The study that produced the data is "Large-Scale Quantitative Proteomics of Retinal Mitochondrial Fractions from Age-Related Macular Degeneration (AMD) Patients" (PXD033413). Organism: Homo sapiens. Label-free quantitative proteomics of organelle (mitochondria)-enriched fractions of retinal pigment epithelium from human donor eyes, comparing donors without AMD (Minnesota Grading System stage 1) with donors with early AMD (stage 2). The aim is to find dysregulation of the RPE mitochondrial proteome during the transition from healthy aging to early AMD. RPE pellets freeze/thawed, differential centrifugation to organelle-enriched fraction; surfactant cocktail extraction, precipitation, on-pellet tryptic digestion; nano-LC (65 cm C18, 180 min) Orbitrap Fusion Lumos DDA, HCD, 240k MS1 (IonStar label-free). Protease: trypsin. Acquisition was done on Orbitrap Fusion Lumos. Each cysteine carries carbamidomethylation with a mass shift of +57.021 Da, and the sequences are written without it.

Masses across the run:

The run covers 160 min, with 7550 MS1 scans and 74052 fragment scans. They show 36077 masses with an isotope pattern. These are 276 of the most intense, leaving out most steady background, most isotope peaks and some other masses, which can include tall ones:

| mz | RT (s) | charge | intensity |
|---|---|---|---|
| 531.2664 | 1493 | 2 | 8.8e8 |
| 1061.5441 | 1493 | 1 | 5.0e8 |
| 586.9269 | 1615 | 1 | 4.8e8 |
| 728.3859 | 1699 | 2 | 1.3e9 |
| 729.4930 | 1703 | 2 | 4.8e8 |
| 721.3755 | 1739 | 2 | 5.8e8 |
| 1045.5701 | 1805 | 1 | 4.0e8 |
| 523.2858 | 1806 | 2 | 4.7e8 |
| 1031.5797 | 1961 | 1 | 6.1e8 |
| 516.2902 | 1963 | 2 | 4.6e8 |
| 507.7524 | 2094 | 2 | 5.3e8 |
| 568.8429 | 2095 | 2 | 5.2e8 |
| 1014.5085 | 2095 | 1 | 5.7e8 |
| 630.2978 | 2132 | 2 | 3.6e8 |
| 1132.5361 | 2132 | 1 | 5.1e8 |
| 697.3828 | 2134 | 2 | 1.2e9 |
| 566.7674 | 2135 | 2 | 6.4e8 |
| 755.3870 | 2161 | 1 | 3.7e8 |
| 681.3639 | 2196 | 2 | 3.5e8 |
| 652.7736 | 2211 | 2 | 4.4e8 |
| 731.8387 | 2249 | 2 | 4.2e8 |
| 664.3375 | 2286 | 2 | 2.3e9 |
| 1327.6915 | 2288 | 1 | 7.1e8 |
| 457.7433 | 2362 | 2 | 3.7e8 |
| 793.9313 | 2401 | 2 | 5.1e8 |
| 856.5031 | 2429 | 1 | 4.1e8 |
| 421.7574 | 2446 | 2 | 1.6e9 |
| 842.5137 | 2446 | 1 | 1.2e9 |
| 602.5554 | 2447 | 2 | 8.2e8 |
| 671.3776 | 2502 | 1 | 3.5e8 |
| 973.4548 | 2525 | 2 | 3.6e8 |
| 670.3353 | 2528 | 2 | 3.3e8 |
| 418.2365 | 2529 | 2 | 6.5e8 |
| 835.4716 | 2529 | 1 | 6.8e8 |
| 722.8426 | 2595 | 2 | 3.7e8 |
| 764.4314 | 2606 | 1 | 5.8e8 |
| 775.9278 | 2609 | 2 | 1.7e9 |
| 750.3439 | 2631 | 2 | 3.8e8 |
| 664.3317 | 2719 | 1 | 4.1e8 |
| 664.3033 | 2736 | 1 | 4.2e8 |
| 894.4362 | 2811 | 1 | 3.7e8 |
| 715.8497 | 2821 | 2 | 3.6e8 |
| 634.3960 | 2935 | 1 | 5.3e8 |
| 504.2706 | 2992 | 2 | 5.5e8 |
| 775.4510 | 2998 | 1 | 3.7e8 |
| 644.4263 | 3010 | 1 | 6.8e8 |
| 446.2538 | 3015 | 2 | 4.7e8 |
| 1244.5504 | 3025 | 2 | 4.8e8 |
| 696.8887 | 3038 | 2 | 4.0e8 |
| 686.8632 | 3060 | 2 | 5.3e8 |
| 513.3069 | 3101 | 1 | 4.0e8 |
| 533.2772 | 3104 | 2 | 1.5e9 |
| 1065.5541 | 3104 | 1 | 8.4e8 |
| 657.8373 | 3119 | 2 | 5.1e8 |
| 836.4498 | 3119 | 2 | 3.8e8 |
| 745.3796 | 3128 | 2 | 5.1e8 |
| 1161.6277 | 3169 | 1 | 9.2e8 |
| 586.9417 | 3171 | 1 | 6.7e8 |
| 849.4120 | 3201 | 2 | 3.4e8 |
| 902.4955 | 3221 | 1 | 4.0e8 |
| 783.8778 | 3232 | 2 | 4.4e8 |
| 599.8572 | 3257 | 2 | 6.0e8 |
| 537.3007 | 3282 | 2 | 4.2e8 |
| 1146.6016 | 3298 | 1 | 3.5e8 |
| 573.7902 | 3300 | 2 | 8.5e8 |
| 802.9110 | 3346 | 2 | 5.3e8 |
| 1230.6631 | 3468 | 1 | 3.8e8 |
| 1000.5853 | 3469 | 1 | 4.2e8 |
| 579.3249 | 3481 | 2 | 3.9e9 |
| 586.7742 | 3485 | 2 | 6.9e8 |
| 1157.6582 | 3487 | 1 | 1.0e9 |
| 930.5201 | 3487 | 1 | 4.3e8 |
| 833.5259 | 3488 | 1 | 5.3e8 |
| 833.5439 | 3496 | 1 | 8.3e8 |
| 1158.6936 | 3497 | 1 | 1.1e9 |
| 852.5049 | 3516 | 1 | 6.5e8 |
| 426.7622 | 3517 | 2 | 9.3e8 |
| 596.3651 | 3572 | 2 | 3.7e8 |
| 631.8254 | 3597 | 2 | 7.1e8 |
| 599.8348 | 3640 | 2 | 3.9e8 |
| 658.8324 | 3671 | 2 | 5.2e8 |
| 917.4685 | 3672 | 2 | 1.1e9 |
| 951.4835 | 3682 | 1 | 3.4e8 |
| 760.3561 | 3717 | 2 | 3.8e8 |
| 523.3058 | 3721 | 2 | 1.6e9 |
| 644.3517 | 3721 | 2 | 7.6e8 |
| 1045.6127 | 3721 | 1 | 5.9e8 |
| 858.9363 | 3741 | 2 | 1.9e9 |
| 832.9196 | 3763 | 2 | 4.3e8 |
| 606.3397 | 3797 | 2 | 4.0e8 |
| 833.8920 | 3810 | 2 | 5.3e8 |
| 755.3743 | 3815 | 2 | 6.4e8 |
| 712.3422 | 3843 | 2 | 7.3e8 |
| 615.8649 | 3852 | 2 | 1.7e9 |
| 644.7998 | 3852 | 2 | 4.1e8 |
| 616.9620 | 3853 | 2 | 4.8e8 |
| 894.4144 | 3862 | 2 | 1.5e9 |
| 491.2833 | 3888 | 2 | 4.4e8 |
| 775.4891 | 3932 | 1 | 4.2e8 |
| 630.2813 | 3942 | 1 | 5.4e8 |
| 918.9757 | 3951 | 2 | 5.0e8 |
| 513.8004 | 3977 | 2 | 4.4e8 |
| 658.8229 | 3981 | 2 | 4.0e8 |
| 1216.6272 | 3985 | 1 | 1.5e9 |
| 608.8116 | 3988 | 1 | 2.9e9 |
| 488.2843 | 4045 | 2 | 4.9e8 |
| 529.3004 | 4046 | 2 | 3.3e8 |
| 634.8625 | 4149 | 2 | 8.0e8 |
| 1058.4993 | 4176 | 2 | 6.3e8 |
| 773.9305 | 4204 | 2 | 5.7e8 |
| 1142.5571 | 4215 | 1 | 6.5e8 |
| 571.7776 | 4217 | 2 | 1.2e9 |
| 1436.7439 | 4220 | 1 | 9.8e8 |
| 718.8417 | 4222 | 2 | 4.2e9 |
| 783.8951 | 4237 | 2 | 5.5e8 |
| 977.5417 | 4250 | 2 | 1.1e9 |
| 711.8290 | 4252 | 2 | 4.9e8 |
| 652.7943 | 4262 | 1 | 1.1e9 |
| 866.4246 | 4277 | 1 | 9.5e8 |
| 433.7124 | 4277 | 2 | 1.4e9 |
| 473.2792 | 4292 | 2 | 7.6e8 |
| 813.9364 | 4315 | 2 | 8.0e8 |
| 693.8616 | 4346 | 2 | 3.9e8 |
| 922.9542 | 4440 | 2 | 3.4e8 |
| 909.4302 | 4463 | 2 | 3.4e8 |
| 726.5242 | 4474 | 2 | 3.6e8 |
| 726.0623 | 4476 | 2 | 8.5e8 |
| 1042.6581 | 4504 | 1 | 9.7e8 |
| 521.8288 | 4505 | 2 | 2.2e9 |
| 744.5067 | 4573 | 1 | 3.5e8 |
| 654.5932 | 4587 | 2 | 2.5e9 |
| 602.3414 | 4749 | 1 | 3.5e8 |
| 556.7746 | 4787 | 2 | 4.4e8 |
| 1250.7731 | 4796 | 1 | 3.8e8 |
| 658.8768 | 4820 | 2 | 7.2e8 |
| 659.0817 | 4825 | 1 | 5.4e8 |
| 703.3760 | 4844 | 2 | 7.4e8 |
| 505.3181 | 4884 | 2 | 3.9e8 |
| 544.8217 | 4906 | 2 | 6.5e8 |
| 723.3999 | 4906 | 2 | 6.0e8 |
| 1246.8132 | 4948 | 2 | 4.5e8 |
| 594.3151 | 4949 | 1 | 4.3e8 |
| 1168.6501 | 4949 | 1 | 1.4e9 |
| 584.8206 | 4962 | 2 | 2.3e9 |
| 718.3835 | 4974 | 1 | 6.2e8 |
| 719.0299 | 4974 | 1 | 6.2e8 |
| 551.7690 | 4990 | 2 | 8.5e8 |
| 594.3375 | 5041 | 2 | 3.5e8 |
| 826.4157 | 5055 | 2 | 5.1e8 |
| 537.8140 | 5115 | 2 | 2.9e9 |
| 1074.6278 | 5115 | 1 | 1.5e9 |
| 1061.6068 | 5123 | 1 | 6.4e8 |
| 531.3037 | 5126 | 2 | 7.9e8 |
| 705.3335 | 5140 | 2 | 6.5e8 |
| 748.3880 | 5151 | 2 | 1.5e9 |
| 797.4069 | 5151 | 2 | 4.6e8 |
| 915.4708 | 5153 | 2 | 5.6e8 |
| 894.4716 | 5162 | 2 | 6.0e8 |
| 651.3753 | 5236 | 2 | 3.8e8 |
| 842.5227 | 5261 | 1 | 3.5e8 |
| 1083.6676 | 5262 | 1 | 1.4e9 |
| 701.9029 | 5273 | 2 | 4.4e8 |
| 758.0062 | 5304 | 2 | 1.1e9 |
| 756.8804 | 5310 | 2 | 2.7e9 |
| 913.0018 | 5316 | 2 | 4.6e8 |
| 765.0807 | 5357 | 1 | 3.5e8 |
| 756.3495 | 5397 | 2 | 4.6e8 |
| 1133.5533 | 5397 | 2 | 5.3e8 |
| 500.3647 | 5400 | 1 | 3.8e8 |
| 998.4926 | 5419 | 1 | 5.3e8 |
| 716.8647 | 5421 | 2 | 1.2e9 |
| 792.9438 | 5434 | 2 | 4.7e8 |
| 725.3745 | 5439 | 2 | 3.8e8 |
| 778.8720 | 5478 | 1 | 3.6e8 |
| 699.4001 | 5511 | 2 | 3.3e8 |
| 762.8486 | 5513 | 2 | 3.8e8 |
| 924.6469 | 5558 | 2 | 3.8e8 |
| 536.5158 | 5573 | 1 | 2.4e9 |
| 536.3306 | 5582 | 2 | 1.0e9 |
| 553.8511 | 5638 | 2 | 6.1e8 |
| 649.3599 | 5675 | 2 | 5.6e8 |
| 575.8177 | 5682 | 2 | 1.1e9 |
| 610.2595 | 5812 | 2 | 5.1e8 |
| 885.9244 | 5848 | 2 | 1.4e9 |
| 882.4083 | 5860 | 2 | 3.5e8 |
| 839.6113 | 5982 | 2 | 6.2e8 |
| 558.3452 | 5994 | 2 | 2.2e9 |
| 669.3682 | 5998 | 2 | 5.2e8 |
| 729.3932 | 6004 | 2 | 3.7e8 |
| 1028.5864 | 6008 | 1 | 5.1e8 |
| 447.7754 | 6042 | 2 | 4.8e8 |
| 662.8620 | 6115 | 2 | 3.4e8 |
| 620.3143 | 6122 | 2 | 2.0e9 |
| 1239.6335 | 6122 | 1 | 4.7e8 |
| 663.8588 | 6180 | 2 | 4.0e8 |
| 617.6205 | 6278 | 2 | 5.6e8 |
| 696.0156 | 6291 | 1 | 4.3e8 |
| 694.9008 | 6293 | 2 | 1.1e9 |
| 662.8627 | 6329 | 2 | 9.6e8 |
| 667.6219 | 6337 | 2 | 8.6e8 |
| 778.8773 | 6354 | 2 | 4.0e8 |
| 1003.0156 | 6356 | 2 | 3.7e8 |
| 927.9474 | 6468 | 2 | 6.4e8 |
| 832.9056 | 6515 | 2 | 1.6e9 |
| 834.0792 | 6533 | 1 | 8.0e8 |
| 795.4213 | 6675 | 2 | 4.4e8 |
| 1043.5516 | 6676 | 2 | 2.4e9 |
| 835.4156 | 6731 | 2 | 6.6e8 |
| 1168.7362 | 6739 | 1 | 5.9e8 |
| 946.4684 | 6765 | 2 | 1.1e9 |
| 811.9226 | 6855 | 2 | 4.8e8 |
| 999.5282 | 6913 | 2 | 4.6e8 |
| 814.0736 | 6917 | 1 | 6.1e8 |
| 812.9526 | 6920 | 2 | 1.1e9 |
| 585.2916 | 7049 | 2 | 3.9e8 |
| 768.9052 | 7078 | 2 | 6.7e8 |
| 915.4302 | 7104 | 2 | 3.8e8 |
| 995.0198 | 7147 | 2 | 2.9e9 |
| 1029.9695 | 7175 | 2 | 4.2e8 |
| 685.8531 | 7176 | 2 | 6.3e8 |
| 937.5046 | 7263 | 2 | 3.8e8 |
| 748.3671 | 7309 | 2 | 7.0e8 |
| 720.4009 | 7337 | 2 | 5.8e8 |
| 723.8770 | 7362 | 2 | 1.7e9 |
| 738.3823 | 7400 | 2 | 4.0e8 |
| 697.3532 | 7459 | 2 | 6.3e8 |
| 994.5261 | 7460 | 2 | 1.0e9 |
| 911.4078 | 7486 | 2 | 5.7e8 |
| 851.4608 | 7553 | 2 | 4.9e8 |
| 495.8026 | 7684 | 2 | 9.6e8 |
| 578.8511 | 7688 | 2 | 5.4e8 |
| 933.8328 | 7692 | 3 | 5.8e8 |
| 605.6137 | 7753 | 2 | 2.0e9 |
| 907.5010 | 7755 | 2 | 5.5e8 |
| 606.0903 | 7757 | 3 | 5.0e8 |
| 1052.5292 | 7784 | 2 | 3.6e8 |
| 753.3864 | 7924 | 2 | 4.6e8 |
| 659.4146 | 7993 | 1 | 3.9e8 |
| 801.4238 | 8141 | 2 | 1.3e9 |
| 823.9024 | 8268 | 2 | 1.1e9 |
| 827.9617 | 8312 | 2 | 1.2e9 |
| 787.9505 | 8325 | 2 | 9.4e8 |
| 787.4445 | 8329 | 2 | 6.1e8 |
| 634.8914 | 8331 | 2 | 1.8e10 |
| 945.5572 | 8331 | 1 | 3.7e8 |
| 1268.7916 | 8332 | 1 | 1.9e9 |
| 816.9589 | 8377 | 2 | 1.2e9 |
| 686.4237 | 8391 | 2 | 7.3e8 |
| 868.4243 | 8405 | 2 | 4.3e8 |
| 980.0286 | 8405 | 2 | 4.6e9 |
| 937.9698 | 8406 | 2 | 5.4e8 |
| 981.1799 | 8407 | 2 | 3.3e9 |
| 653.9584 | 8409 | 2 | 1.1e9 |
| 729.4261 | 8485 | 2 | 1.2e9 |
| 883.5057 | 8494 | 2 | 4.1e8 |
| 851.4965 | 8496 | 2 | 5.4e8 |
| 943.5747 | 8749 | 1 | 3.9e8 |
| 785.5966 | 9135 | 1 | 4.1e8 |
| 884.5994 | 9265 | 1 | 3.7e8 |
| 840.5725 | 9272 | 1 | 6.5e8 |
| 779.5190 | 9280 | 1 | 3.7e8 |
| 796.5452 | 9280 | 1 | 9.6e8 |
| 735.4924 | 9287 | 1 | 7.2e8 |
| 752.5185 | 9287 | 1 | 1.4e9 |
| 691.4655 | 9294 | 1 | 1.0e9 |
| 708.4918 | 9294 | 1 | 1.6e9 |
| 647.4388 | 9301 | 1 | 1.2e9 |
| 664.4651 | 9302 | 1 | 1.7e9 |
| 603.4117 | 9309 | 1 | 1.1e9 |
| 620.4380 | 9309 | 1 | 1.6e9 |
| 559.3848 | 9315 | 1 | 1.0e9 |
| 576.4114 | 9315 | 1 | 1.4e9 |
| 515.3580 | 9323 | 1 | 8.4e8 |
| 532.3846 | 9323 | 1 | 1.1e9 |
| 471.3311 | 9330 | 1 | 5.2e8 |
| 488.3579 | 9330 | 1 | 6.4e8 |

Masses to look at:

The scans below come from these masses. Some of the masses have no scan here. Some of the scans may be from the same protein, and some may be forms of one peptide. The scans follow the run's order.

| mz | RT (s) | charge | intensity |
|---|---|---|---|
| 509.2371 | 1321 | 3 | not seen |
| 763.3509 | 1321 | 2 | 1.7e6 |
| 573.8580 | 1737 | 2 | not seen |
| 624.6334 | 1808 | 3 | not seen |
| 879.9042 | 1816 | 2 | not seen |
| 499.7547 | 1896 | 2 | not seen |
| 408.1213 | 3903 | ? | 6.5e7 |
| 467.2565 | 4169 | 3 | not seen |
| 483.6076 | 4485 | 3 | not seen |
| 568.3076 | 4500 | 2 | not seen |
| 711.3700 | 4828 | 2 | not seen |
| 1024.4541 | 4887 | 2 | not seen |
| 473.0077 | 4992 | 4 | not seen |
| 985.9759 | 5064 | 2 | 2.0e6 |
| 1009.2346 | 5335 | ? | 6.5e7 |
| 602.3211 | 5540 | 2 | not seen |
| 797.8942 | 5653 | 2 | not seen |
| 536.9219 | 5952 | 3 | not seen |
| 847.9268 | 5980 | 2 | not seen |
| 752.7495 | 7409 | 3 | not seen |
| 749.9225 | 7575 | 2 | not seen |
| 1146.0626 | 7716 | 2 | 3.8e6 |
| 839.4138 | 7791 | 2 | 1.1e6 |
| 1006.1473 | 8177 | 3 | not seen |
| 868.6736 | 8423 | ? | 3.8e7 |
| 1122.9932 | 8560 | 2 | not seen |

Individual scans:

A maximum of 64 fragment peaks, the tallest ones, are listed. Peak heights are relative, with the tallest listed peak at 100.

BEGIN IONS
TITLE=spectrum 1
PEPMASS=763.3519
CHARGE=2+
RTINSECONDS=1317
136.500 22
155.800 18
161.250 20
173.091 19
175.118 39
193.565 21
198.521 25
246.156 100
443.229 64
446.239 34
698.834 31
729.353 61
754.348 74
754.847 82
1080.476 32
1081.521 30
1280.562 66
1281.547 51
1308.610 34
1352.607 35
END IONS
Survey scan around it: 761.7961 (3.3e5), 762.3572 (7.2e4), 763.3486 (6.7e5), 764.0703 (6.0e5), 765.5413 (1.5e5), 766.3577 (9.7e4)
Top hit: EAGGGGPDRGPEAEAR
Probability correct: 0.90
Runners-up: none found
Protein: Chloride intracellular channel protein 6 (CLIC6, Q96NY7)
Identified fragments: y1 = 175.118 | y2 = 246.156 | y4 = 446.239 | y7 = 729.353 | y8++ = 443.229 | y15++ = 698.834 | b12 = 1080.476 | b14 = 1280.562 | y14-NH3 = 1308.610 | a2 = 173.091 | prec-H2O++ = 754.348 | prec-NH3++ = 754.847

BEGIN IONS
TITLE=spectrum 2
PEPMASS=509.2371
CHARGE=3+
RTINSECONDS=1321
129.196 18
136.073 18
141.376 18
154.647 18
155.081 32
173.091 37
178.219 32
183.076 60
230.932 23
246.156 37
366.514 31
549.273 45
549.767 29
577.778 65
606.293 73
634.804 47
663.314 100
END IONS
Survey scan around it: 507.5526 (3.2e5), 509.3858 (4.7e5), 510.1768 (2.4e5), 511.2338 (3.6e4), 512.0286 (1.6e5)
Top hit: EAGGGGPDRGPEAEAR
Probability correct: 0.90
Runners-up: none found
Protein: Chloride intracellular channel protein 6 (CLIC6, Q96NY7)
Identified fragments: y2 = 246.156 | y10++ = 549.273 | y11++ = 577.778 | y12++ = 606.293 | y13++ = 634.804 | y14++ = 663.314 | b2-H2O = 183.076 | a2 = 173.091 | GP internal = 155.081

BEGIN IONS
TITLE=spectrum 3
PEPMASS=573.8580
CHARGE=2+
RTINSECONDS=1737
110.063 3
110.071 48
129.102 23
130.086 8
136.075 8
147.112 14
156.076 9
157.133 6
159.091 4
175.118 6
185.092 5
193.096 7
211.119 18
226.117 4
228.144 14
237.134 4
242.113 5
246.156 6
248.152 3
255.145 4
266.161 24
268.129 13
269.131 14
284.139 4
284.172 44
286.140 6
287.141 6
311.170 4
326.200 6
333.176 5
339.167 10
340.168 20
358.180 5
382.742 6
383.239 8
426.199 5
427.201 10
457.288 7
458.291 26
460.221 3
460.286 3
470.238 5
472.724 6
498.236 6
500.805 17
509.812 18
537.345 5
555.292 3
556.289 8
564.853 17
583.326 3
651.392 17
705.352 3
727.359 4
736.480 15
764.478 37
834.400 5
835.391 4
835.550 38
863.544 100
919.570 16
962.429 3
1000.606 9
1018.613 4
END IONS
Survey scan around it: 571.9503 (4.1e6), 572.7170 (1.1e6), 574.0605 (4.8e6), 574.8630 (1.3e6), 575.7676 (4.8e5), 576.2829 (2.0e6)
Top hit: ARPVINIVHK
Probability correct: 0.99
Runners-up: none found
Protein: Integrin alpha-3 (ITGA3, P26006)
Identified fragments: y1 = 147.112 | y2 = 284.172 | y3 = 383.239 | y8 = 919.570 | y8++ = 460.286 | b2 = 228.144 | b5 = 537.345 | b6 = 651.392 | b6++ = 326.200 | b7 = 764.478 | b7++ = 382.742 | b8 = 863.544 | b9 = 1000.606 | b9++ = 500.805 | y1-H2O = 129.102 | y1-NH3 = 130.086 | y2-H2O = 266.161 | b2-NH3 = 211.119 | a7 = 736.480 | a8 = 835.550 | prec-H2O++ = 564.853 | VH internal = 237.134 | imm. H = 110.071

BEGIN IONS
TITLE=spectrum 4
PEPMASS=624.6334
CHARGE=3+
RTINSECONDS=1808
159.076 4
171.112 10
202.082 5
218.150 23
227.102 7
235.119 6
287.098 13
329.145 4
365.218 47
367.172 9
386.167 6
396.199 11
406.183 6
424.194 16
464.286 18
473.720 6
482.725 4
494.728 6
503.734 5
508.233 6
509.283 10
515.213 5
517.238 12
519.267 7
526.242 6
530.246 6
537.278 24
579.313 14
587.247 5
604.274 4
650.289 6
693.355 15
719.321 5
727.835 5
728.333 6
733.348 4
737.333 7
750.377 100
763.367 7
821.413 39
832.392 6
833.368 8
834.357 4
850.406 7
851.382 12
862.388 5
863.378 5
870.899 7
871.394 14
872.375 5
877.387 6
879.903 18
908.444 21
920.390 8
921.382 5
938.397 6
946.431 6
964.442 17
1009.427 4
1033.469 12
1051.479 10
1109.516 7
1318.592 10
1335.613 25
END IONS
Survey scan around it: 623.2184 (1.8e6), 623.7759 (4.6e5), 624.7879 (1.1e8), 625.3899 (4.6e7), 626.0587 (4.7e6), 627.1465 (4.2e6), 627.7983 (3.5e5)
Top hit: LGTQHPESNSAGNDVFAK
Probability correct: 0.99
Runners-up: none found
Protein: Chloride intracellular channel protein 6 (CLIC6, Q96NY7)
Identified fragments: y2 = 218.150 | y3 = 365.218 | y4 = 464.286 | y5 = 579.313 | y6 = 693.355 | y7 = 750.377 | y8 = 821.413 | y9 = 908.444 | y11 = 1109.516 | y13 = 1335.613 | y17++ = 879.903 | b2 = 171.112 | b5 = 537.278 | b7 = 763.367 | b8 = 850.406 | b9 = 964.442 | b9++ = 482.725 | b10 = 1051.479 | b10++ = 526.242 | y7-NH3 = 733.348 | y13-NH3 = 1318.592 | y14-H2O++ = 727.835 | y14-NH3++ = 728.333 | y17-H2O++ = 870.899 | y17-NH3++ = 871.394 | b5-H2O = 519.267 | b8-H2O = 832.392 | b8-NH3 = 833.368 | b9-H2O = 946.431 | b9-H2O++ = 473.720 | b10-H2O = 1033.469 | b10-H2O++ = 517.238 | a5 = 509.283 | GT internal = 159.076 | SN internal = 202.082 | PE internal = 227.102 | HP internal = 235.119 | GND internal = 287.098 | NDV internal = 329.145 | TQH internal = 367.172 | GNDV internal = 386.167 | GTQH internal = 424.194

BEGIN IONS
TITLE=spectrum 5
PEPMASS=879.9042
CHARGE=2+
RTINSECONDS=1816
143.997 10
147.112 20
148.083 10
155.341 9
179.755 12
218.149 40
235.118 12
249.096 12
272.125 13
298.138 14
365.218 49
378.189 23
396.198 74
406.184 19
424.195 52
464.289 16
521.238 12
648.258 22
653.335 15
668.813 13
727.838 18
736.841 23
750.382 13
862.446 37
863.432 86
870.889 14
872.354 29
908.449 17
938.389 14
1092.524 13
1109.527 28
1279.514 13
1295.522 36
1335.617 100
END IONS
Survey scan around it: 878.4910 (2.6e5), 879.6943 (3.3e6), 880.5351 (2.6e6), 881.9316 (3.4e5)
Relative to scan 4, the neutral mass is about 113.08 Da lighter. Recurring here: that scan's y2, y3, y4, y7, y9, y11 and y13. Moved by the same mass: scan 4's b5 to 424.195 (b4 here), b10 to 938.389 (b9 here).
Top hit: GTQHPESNSAGNDVFAK
Probability correct: 0.99
Runners-up: none found
Protein: Chloride intracellular channel protein 6 (CLIC6, Q96NY7)
Identified fragments: y1 = 147.112 | y2 = 218.149 | y3 = 365.218 | y4 = 464.289 | y7 = 750.382 | y9 = 908.449 | y11 = 1109.527 | y13 = 1335.617 | y14++ = 736.841 | b4 = 424.195 | b5 = 521.238 | b9 = 938.389 | b13 = 1295.522 | b13++ = 648.258 | y14-H2O++ = 727.838 | b4-H2O = 406.184 | a4 = 396.198 | prec-H2O++ = 870.889 | HP internal = 235.118

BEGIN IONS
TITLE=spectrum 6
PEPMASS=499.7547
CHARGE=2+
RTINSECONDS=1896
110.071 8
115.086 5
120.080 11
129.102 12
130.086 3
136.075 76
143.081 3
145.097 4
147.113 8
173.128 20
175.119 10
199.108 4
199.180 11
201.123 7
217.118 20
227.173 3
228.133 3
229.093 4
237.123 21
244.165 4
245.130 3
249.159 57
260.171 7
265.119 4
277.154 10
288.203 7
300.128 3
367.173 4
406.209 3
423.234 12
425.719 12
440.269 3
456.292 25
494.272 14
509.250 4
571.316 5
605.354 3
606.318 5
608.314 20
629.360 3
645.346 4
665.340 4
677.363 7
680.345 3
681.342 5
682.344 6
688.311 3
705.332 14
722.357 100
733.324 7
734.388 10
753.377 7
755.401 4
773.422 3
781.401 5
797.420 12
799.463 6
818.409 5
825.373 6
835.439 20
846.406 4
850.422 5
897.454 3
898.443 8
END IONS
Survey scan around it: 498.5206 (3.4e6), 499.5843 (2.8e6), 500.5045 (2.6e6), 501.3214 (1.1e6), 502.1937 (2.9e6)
Top hit: YLNNAYAR[Methyl]
Probability correct: 0.50
Runners-up: none found
Protein: Chloride intracellular channel protein 6 (CLIC6, Q96NY7), if the peptide is right
Identified fragments: y2 = 260.171 | y3 = 423.234 | y4 = 494.272 | y5 = 608.314 | y6 = 722.357 | y7 = 835.439 | b2 = 277.154 | y3-NH3 = 406.209 | y6-NH3 = 705.332 | y7-NH3 = 818.409 | a2 = 249.159 | LN internal = 228.133 | NN internal = 229.093 | NNA internal = 300.128 | imm. Y = 136.075

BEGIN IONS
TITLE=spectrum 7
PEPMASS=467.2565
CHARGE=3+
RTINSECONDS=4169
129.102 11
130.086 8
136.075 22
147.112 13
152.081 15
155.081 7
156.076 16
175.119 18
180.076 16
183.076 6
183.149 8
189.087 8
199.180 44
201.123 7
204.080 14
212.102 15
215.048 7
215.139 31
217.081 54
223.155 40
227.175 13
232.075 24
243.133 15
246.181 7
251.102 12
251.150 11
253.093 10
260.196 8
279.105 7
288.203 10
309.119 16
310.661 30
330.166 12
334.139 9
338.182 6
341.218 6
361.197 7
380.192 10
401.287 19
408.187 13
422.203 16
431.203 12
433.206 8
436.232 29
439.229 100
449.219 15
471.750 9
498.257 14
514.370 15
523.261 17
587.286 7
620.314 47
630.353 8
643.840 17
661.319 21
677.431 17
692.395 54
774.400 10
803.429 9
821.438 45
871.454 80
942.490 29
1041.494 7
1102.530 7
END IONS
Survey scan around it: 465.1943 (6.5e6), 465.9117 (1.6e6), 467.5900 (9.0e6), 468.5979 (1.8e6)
Top hit: LGQEHDITLFVK
Probability correct: 0.50
Runners-up: none found
Protein: Chloride intracellular channel protein 6 (CLIC6, Q96NY7), if the peptide is right
Identified fragments: y1 = 147.112 | y2 = 246.181 | y11++ = 643.840 | y1-H2O = 129.102 | y1-NH3 = 130.086

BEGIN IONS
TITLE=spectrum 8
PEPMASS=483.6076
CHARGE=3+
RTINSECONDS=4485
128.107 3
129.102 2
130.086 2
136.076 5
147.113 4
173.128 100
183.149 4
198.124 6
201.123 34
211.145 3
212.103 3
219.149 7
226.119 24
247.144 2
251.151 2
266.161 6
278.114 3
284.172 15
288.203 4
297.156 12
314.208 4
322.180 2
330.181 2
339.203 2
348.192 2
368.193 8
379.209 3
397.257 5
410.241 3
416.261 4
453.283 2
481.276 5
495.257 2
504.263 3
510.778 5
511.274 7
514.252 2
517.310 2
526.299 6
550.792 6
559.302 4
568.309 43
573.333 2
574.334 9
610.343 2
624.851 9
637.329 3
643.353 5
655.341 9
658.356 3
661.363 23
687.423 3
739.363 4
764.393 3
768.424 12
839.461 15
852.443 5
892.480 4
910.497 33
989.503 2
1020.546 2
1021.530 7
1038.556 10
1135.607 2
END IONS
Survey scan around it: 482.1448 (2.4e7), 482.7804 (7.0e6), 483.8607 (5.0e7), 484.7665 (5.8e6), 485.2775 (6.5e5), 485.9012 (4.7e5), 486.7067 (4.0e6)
Top hit: SILPQAALEEIHK
Probability correct: 0.99
Runners-up: none found
Protein: Short-chain dehydrogenase/reductase 3 (DHRS3, O75911)
Identified fragments: y1 = 147.113 | y2 = 284.172 | y3 = 397.257 | y4 = 526.299 | y5 = 655.341 | y6 = 768.424 | y7 = 839.461 | y8 = 910.497 | y9 = 1038.556 | y10 = 1135.607 | y10++ = 568.309 | y10+++ = 379.209 | y11++ = 624.851 | b2 = 201.123 | b3 = 314.208 | y1-H2O = 129.102 | y1-NH3 = 130.086 | y2-H2O = 266.161 | y5-H2O = 637.329 | y8-H2O = 892.480 | y9-H2O = 1020.546 | y9-NH3 = 1021.530 | y9-H2O++ = 510.778 | y9-NH3++ = 511.274 | y10-H2O++ = 559.302 | a2 = 173.128 | LP-CO internal = 183.149 | PQ-CO internal = 198.124 | LP internal = 211.145 | PQ internal = 226.119 | IH internal = 251.151 | PQA internal = 297.156 | LPQ internal = 339.203 | PQAA internal = 368.193 | LPQA internal = 410.241 | PQAAL internal = 481.276
Likely also present: FVTVQTISGTGALR [z=3] - b2 = 247.144 | y2 = 288.203 | b3 = 348.192 | y4 = 416.261 | y5 = 517.310 | y6 = 574.334 | y7 = 661.363

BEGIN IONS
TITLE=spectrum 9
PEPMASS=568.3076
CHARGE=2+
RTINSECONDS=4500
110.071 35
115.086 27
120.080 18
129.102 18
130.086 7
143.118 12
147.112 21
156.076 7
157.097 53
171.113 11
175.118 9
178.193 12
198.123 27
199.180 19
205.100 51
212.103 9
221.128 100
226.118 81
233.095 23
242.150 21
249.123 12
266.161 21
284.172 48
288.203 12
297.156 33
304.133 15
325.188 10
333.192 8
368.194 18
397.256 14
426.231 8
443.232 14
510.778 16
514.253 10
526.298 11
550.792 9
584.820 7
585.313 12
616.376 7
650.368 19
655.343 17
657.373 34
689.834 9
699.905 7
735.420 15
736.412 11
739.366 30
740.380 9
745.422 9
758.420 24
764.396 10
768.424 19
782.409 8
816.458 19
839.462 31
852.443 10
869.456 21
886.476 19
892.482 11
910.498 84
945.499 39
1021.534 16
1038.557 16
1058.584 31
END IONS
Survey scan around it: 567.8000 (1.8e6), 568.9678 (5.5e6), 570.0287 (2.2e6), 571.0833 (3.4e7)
Against scan 8, the neutral mass is about 313.20 Da lighter. The peaks in common include that scan's y2, y3, y4, y5, y6, y7, y8 and y9.
Top hit: PQAALEEIHK
Probability correct: 0.99
Runners-up: none found
Protein: Short-chain dehydrogenase/reductase 3 (DHRS3, O75911)
Identified fragments: y1 = 147.112 | y2 = 284.172 | y3 = 397.256 | y4 = 526.298 | y5 = 655.343 | y6 = 768.424 | y7 = 839.462 | y8 = 910.498 | y9 = 1038.557 | b2 = 226.118 | b3 = 297.156 | b4 = 368.194 | b7 = 739.366 | b8 = 852.443 | y1-H2O = 129.102 | y1-NH3 = 130.086 | y2-H2O = 266.161 | y8-H2O = 892.482 | y9-NH3 = 1021.534 | y9-H2O++ = 510.778 | a2 = 198.123 | imm. H = 110.071

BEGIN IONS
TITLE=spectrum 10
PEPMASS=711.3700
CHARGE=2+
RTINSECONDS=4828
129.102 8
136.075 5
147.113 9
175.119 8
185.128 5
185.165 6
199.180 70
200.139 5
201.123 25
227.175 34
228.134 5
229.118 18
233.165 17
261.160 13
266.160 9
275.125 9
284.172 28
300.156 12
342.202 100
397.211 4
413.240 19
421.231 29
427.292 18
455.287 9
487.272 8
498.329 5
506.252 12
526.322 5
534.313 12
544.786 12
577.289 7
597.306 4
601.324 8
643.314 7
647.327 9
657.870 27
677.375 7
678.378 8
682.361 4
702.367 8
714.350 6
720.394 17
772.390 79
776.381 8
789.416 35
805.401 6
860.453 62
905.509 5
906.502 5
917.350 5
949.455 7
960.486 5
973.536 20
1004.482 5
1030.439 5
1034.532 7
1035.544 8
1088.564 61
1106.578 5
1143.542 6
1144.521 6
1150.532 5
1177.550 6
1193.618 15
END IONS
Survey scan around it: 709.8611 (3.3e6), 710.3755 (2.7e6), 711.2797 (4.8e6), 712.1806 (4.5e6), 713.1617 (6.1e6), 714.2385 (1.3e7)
Top hit: DIIICEIGDVFK
Probability correct: 0.50
Runners-up: none found
Protein: Sorting and assembly machinery component 50 homolog (SAMM50, Q9Y512), if the peptide is right
Identified fragments: y1 = 147.113 | y6 = 678.378 | y10 = 1193.618 | y10++ = 597.306 | b2 = 229.118 | b3 = 342.202 | b4 = 455.287 | y1-H2O = 129.102 | y7-H2O = 789.416 | y8-H2O = 949.455 | a2 = 201.123 | a4 = 427.292 | prec-H2O++ = 702.367 | EIG internal = 300.156

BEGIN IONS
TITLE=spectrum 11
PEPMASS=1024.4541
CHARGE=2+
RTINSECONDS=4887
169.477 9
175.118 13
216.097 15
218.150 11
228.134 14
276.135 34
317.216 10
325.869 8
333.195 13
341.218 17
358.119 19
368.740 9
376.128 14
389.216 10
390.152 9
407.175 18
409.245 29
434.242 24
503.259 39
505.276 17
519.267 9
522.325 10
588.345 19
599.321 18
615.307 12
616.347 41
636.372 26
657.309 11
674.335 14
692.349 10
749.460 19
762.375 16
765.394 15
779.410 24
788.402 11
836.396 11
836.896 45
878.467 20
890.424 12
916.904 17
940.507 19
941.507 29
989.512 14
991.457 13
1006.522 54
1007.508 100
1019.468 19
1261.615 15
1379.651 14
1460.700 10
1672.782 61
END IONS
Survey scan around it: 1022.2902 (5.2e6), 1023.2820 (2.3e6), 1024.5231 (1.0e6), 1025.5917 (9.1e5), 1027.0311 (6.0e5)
Top hit: NTCPADQEIEHAYSDVAK
Probability correct: 0.90
Runners-up: none found
Protein: Chloride intracellular channel protein 6 (CLIC6, Q96NY7)
Identified fragments: y2 = 218.150 | y3 = 317.216 | y8 = 890.424 | y9 = 1019.468 | y11 = 1261.615 | y15 = 1672.782 | y15++ = 836.896 | y16++ = 916.904 | b2 = 216.097 | b3 = 376.128 | b3-H2O = 358.119

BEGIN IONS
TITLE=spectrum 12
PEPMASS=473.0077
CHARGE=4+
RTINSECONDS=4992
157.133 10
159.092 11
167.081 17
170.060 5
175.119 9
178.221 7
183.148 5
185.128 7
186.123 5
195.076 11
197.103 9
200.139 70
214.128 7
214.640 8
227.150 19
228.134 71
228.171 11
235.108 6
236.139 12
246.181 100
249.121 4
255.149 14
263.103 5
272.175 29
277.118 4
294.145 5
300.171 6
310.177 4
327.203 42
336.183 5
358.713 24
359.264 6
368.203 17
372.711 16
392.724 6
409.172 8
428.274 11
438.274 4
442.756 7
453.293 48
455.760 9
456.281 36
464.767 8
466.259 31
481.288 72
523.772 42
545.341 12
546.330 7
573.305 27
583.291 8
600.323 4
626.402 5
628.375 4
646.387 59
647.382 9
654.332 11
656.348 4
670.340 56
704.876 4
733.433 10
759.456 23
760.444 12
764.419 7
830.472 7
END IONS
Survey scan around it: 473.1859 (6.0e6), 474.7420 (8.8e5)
Top hit: GRPGLPS[Dehydrated]PVDFLAGDRPR
Probability correct: 0.85
Runners-up: none found
Protein: Receptor for retinol uptake STRA6 (STRA6, Q9BX79)
Identified fragments: y1 = 175.119 | y2 = 272.175 | y3 = 428.274 | y3++ = 214.640 | y5 = 600.323 | y6++ = 336.183 | y7++ = 392.724 | y8++ = 466.259 | y9++ = 523.772 | y10++ = 573.305 | y12++ = 656.348 | y13++ = 704.876 | b2 = 214.128 | b4 = 368.203 | b5 = 481.288 | b8++ = 372.711 | y5-NH3 = 583.291 | y6-NH3 = 654.332 | b2-NH3 = 197.103 | a5 = 453.293

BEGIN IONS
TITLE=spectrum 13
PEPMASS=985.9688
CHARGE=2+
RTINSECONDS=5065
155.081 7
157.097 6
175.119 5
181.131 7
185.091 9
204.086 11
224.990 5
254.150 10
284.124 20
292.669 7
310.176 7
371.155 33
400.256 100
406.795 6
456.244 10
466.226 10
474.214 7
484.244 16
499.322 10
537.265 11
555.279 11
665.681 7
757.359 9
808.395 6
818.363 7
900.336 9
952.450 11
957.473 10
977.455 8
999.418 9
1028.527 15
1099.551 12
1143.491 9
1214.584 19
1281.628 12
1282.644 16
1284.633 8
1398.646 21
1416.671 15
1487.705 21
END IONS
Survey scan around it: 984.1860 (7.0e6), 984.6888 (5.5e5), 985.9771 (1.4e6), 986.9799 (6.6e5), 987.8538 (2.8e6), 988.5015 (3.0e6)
Top hit: SPGELAW[Oxidation]DAAEEAEVPGVK
Probability correct: 0.90
Runners-up: none found
Protein: Chloride intracellular channel protein 6 (CLIC6, Q96NY7)
Identified fragments: y4 = 400.256 | y5 = 499.322 | y9 = 957.473 | y10 = 1028.527 | y11 = 1099.551 | y12 = 1214.584 | y13 = 1416.671 | y14 = 1487.705 | b2 = 185.091 | b4 = 371.155 | b5 = 484.244 | b6 = 555.279 | b7 = 757.359 | b11 = 1143.491 | y13-H2O = 1398.646 | b5-H2O = 466.226 | b6-H2O = 537.265 | a2 = 157.097 | a5 = 456.244 | prec-NH3++ = 977.455 | PG internal = 155.081 | VPG internal = 254.150 | PGE internal = 284.124

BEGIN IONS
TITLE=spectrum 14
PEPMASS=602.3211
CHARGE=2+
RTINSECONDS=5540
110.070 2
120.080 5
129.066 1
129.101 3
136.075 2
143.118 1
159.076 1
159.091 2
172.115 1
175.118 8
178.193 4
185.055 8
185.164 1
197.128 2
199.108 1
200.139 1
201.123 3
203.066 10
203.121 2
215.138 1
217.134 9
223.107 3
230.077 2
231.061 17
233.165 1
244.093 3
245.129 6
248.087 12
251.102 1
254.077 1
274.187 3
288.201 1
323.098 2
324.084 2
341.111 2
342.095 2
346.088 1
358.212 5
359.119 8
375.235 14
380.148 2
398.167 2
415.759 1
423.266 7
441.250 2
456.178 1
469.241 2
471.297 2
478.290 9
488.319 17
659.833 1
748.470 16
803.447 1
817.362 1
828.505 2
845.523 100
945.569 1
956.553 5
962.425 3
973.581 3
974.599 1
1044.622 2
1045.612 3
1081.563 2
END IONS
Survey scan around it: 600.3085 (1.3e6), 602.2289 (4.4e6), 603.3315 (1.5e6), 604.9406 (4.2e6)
Top hit: DDQPFLITVR
Probability correct: 0.99
Runners-up: none found
Protein: Low-density lipoprotein receptor-related protein 2 (LRP2, P98164)
Identified fragments: y1 = 175.118 | y2 = 274.187 | y3 = 375.235 | y4 = 488.319 | y6 = 748.470 | y7 = 845.523 | y7++ = 423.266 | y8 = 973.581 | b2 = 231.061 | b3 = 359.119 | y3-NH3 = 358.212 | y4-NH3 = 471.297 | y7-NH3 = 828.505 | y8-NH3 = 956.553 | y8-H2O++ = 478.290 | b3-H2O = 341.111 | b3-NH3 = 342.095 | a2 = 203.066 | IT-H2O internal = 197.128 | TV internal = 201.123 | IT internal = 215.138 | PF-CO internal = 217.134 | DQ internal = 244.093 | PF internal = 245.129 | imm. F = 120.080

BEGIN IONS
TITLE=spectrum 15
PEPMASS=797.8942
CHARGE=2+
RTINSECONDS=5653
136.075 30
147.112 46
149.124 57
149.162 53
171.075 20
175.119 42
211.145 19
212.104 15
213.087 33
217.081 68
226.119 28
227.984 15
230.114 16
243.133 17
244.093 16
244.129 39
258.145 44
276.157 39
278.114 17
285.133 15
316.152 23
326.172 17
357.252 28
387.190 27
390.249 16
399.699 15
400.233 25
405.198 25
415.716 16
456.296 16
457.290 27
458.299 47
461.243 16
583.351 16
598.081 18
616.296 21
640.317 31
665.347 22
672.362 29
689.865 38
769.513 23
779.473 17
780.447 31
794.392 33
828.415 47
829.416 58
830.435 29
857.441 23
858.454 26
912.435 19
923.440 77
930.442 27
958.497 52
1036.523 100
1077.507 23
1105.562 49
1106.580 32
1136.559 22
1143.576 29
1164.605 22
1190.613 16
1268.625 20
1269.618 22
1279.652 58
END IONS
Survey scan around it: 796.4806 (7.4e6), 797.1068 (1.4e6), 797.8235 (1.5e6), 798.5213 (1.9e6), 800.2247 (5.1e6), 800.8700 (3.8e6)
Top hit: TDVN[Deamidated]KIEEFLEEK
Probability correct: 0.99
Runners-up: none found
Protein: Chloride intracellular channel protein 6 (CLIC6, Q96NY7)
Identified fragments: y1 = 147.112 | y2 = 276.157 | y3 = 405.198 | y5 = 665.347 | y6 = 794.392 | y7 = 923.440 | y8 = 1036.523 | y9 = 1164.605 | y10 = 1279.652 | y10++ = 640.317 | y11++ = 689.865 | b2 = 217.081 | b3 = 316.152 | b6 = 672.362 | b8 = 930.442 | b9 = 1077.507 | b10 = 1190.613 | y2-H2O = 258.145 | y3-H2O = 387.190 | b8-H2O = 912.435

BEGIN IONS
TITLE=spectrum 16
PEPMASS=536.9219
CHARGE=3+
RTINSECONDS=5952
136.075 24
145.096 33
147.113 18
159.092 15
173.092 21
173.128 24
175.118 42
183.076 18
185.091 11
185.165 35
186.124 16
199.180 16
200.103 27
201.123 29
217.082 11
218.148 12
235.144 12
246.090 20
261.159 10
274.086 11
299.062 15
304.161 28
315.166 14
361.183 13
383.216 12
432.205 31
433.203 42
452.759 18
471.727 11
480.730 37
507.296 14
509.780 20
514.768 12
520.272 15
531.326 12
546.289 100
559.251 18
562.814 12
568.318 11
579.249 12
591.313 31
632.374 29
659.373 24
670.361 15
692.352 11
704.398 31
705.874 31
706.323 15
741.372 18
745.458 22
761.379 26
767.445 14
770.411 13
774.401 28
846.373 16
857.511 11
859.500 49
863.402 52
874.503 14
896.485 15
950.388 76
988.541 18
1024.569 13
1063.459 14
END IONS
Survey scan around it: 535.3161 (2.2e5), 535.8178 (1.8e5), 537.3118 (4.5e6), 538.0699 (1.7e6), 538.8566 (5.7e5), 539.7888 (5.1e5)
Top hit: KWDEFEDILEER
Probability correct: 0.99
Runners-up: none found
Protein: Dihydroxyacetone phosphate acyltransferase (GNPAT, O15228)
Identified fragments: y1 = 175.118 | y2 = 304.161 | y3 = 433.203 | y4 = 546.289 | y5 = 659.373 | y6 = 774.401 | b4 = 559.251 | b5 = 706.323 | b7 = 950.388 | imm. W = 159.092

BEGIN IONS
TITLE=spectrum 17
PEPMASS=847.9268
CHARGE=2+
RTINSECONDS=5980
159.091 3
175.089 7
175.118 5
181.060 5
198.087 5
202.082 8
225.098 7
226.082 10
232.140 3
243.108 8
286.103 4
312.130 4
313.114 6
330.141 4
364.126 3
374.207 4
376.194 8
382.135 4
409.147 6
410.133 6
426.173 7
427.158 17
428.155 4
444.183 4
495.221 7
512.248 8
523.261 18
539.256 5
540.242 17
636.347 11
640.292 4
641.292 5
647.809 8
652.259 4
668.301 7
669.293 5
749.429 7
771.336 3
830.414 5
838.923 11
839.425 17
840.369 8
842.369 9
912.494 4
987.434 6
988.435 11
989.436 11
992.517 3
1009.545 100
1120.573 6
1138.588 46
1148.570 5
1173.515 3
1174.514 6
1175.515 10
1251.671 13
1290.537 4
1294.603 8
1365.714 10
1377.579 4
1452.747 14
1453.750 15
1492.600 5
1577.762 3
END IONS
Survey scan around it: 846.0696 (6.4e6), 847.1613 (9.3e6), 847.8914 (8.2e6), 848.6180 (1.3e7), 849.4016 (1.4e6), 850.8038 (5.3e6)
Top hit: QNSNIEPYLIFSNR
Probability correct: 0.99
Runners-up: none found
Protein: Low-density lipoprotein receptor-related protein 2 (LRP2, P98164)
Identified fragments: y1 = 175.118 | y3 = 376.194 | y4 = 523.261 | y5 = 636.347 | y6 = 749.429 | y7 = 912.494 | y8 = 1009.545 | y9 = 1138.588 | y10 = 1251.671 | y11 = 1365.714 | y12 = 1452.747 | b2 = 243.108 | b3 = 330.141 | b4 = 444.183 | y8-NH3 = 992.517 | y9-H2O = 1120.573 | b2-H2O = 225.098 | b2-NH3 = 226.082 | b3-H2O = 312.130 | b3-NH3 = 313.114 | b4-H2O = 426.173 | b4-NH3 = 427.158 | b5-H2O = 539.256 | b5-NH3 = 540.242 | b6-H2O = 668.301 | prec-H2O++ = 838.923 | NS internal = 202.082 | PYL internal = 374.207 | prec-H2O++ isotope = 839.425 | y12 isotope = 1453.750

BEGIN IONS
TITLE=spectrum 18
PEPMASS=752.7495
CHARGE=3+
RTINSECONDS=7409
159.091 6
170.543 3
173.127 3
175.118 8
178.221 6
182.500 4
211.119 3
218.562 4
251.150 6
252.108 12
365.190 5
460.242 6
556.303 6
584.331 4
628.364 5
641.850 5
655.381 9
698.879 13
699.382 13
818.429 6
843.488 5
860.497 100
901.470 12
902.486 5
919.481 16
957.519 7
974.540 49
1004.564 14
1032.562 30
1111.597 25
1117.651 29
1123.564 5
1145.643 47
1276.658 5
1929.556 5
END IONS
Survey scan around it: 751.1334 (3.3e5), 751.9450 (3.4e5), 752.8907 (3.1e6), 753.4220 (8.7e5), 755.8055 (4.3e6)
Top hit: ARWGLAYTLLHNPTLQVFR
Probability correct: 0.90
Runners-up: none found
Protein: Receptor for retinol uptake STRA6 (STRA6, Q9BX79)
Identified fragments: y1 = 175.118 | y7 = 860.497 | y8 = 974.540 | y9 = 1111.597 | y9++ = 556.303 | b5 = 584.331 | b7 = 818.429 | b8 = 919.481 | b8++ = 460.242 | b9 = 1032.562 | b10 = 1145.643 | b11++ = 641.850 | b12++ = 698.879 | y8-NH3 = 957.519 | b2-NH3 = 211.119 | b8-H2O = 901.470 | a9 = 1004.564 | a10 = 1117.651 | LH internal = 251.150 | HN internal = 252.108 | LHN internal = 365.190 | imm. W = 159.091 | b12++ isotope = 699.382

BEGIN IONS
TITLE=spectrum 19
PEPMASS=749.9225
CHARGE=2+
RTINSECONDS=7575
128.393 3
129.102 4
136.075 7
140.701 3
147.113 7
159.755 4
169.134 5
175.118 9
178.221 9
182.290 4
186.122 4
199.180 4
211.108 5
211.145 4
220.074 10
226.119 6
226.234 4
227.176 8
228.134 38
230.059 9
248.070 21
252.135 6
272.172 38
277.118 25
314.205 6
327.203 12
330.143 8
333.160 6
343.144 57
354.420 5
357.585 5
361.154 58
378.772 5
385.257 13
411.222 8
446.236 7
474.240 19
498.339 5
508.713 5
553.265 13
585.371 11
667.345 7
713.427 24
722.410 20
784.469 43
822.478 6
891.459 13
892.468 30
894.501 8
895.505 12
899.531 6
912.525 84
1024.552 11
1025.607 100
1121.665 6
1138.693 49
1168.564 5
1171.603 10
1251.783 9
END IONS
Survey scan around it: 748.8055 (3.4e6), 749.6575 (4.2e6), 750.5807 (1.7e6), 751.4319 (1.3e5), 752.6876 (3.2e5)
Top hit: CSLLLQAQSLLPR
Probability correct: 0.99
Runners-up: none found
Protein: Receptor for retinol uptake STRA6 (STRA6, Q9BX79)
Identified fragments: y1 = 175.118 | y2 = 272.172 | y3 = 385.257 | y4 = 498.339 | y5 = 585.371 | y6 = 713.427 | y7 = 784.469 | y8 = 912.525 | y9 = 1025.607 | y10 = 1138.693 | y11 = 1251.783 | b2 = 248.070 | b3 = 361.154 | b4 = 474.240 | y8-NH3 = 895.505 | y10-NH3 = 1121.665 | b2-H2O = 230.059 | b3-H2O = 343.144 | a2 = 220.074 | a3 = 333.160 | LL-CO internal = 199.180 | LP internal = 211.145 | LL internal = 227.176 | SLL internal = 314.205

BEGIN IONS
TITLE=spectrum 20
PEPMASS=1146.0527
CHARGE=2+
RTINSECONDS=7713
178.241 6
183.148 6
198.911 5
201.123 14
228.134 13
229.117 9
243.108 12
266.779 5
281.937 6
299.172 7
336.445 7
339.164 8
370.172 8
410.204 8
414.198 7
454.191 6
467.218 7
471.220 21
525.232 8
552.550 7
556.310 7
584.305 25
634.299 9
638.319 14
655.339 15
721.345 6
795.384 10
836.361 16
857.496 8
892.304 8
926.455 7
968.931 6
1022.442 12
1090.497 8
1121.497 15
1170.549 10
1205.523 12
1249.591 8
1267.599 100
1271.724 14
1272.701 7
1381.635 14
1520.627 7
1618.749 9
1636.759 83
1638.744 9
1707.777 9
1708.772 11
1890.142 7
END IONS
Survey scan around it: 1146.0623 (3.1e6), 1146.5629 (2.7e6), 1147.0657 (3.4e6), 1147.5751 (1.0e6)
Top hit: DLQNLAPGTNPPFMTFDGEVK
Probability correct: 0.90
Runners-up: none found
Protein: Chloride intracellular channel protein 6 (CLIC6, Q96NY7)
Identified fragments: y7 = 795.384 | y10 = 1170.549 | y11 = 1267.599 | y11++ = 634.299 | y12 = 1381.635 | y15 = 1636.759 | y16 = 1707.777 | b2 = 229.117 | b4 = 471.220 | b5 = 584.305 | b6 = 655.339 | y11-H2O = 1249.591 | y15-H2O = 1618.749 | b3-H2O = 339.164 | b4-NH3 = 454.191 | b6-NH3 = 638.319 | a2 = 201.123 | a5 = 556.310 | NL internal = 228.134 | QN internal = 243.108 | NLA internal = 299.172 | PGTN internal = 370.172 | TNPP internal = 410.204 | y16 isotope = 1708.772

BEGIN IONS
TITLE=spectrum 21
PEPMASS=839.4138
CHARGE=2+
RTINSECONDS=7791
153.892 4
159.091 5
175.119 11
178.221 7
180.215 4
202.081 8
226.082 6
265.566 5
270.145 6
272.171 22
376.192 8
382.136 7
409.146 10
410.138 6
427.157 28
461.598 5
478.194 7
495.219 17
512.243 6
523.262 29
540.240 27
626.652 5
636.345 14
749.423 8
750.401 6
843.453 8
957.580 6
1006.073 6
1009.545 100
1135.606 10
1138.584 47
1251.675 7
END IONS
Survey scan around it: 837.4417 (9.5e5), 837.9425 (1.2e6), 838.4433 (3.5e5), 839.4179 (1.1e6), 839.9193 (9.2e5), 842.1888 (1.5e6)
Compared with scan 17, the neutral mass is about 17.03 Da lighter. The peaks in common include that scan's y1, y3, y4, y5, y6, y8, y9 and y10. Shifted by that mass: scan 17's b2 to 226.082, b4 to 427.157.
Top hit: [Gln->pyro-Glu]-QNSNIEPYLIFSNR
Probability correct: 0.99
Runners-up: none found
Protein: Low-density lipoprotein receptor-related protein 2 (LRP2, P98164)
Identified fragments: y1 = 175.119 | y3 = 376.192 | y4 = 523.262 | y5 = 636.345 | y6 = 749.423 | y8 = 1009.545 | y9 = 1138.584 | y10 = 1251.675 | b2 = 226.082 | b4 = 427.157 | b5 = 540.240 | b4-H2O = 409.146 | a5 = 512.243 | NS internal = 202.081

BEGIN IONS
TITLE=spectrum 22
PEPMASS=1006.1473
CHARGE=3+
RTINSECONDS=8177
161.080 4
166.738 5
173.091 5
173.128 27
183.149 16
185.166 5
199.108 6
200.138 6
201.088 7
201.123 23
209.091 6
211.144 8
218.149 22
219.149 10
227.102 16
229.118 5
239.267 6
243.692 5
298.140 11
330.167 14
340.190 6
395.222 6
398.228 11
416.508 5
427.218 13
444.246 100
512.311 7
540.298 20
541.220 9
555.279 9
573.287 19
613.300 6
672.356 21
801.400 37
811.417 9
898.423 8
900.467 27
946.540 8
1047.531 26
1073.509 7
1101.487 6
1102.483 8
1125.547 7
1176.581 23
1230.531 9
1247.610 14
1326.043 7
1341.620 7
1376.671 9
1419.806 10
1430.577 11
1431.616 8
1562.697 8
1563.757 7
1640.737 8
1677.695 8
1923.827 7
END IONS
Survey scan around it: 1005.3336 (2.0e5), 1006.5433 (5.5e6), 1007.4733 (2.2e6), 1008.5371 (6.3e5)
Top hit: SLEPLPSSGPDFGGLGEEAEFVEVEPEAK
Probability correct: 0.99
Runners-up: none found
Protein: Sorting and assembly machinery component 50 homolog (SAMM50, Q9Y512)
Identified fragments: y2 = 218.149 | y4 = 444.246 | y5 = 573.287 | y6 = 672.356 | y7 = 801.400 | y8 = 900.467 | y9 = 1047.531 | y10 = 1176.581 | y11 = 1247.610 | y12 = 1376.671 | y14 = 1562.697 | b2 = 201.123 | b3 = 330.167 | b4 = 427.218 | b5 = 540.298 | b8 = 811.417 | b14 = 1341.620 | y2-H2O = 200.138 | y5-H2O = 555.279 | a2 = 173.128 | a5 = 512.311 | EA-CO internal = 173.091 | PL-CO internal = 183.149 | EP-CO internal = 199.108 | EA internal = 201.088 | EP-H2O internal = 209.091 | PL internal = 211.144 | EP internal = 227.102 | VE internal = 229.118 | PEA internal = 298.140

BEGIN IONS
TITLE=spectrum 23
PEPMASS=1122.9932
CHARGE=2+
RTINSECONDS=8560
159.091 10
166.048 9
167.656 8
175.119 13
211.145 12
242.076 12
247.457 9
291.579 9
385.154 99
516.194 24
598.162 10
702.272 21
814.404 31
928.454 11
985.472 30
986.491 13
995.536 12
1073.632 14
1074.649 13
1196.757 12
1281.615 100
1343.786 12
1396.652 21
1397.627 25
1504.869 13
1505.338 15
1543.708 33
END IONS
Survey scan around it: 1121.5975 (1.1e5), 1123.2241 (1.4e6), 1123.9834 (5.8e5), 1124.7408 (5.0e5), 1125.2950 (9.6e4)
Top hit: CIQ[Ammonia-loss]MWFDPAQGNPNEEVAR
Probability correct: 0.75
Runners-up: none found
Protein: Folate receptor alpha (FOLR1, P15328), if the peptide is right
Identified fragments: y1 = 175.119 | y7 = 814.404 | y8 = 928.454 | y9 = 985.472 | y12 = 1281.615 | y13 = 1396.652 | y14 = 1543.708 | b3 = 385.154 | b4 = 516.194 | b5 = 702.272 | imm. W = 159.091

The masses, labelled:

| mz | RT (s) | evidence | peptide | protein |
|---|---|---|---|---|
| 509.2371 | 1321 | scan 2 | EAGGGGPDRGPEAEAR | CLIC6 |
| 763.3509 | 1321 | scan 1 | EAGGGGPDRGPEAEAR | CLIC6 |
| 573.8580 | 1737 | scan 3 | ARPVINIVHK | ITGA3 |
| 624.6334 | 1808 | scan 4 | LGTQHPESNSAGNDVFAK | CLIC6 |
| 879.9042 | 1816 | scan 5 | GTQHPESNSAGNDVFAK | CLIC6 |
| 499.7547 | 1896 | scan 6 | YLNNAYAR[Methyl] (only a guess) | CLIC6, if the peptide is right |
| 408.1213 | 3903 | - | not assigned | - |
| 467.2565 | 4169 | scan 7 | LGQEHDITLFVK (only a guess) | CLIC6, if the peptide is right |
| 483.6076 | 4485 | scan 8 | SILPQAALEEIHK | DHRS3 |
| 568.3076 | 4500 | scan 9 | PQAALEEIHK | DHRS3 |
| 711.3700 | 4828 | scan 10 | DIIICEIGDVFK (uncertain) | SAMM50, if the peptide is right |
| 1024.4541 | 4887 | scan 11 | NTCPADQEIEHAYSDVAK | CLIC6 |
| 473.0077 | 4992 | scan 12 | GRPGLPS[Dehydrated]PVDFLAGDRPR | STRA6 |
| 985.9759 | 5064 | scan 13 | SPGELAW[Oxidation]DAAEEAEVPGVK | CLIC6 |
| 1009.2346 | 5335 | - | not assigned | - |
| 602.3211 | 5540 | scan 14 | DDQPFLITVR | LRP2 |
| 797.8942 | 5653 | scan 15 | TDVN[Deamidated]KIEEFLEEK | CLIC6 |
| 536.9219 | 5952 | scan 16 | KWDEFEDILEER | GNPAT |
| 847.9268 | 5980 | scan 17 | QNSNIEPYLIFSNR | LRP2 |
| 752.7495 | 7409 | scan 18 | ARWGLAYTLLHNPTLQVFR | STRA6 |
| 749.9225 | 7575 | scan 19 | CSLLLQAQSLLPR | STRA6 |
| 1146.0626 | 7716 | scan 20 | DLQNLAPGTNPPFMTFDGEVK | CLIC6 |
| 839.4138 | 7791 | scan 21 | [Gln->pyro-Glu]-QNSNIEPYLIFSNR | LRP2 |
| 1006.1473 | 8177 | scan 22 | SLEPLPSSGPDFGGLGEEAEFVEVEPEAK | SAMM50 |
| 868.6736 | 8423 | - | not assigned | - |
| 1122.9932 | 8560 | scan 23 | CIQ[Ammonia-loss]MWFDPAQGNPNEEVAR (uncertain) | FOLR1, if the peptide is right |

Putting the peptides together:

- Scans 1, 2, 4, 5, 11, 13, 15 and 20: 7 peptides of Chloride intracellular channel protein 6 (CLIC6, Q96NY7). These scans cover residues 59-74, 322-340, 517-550, 559-576 and 684-701 of its 704 residues. Scans 6 and 7 may belong here too.
- Scans 8 and 9: 2 peptides of Short-chain dehydrogenase/reductase 3 (DHRS3, O75911). These scans cover residues 275-287 of its 302 residues.
- Scans 12, 18 and 19: 3 peptides of Receptor for retinol uptake STRA6 (STRA6, Q9BX79). These scans cover residues 83-100, 585-597 and 637-655 of its 667 residues.
- Scans 14, 17 and 21: 2 peptides of Low-density lipoprotein receptor-related protein 2 (LRP2, P98164). These scans cover residues 1743-1752 and 3193-3206 of its 4655 residues.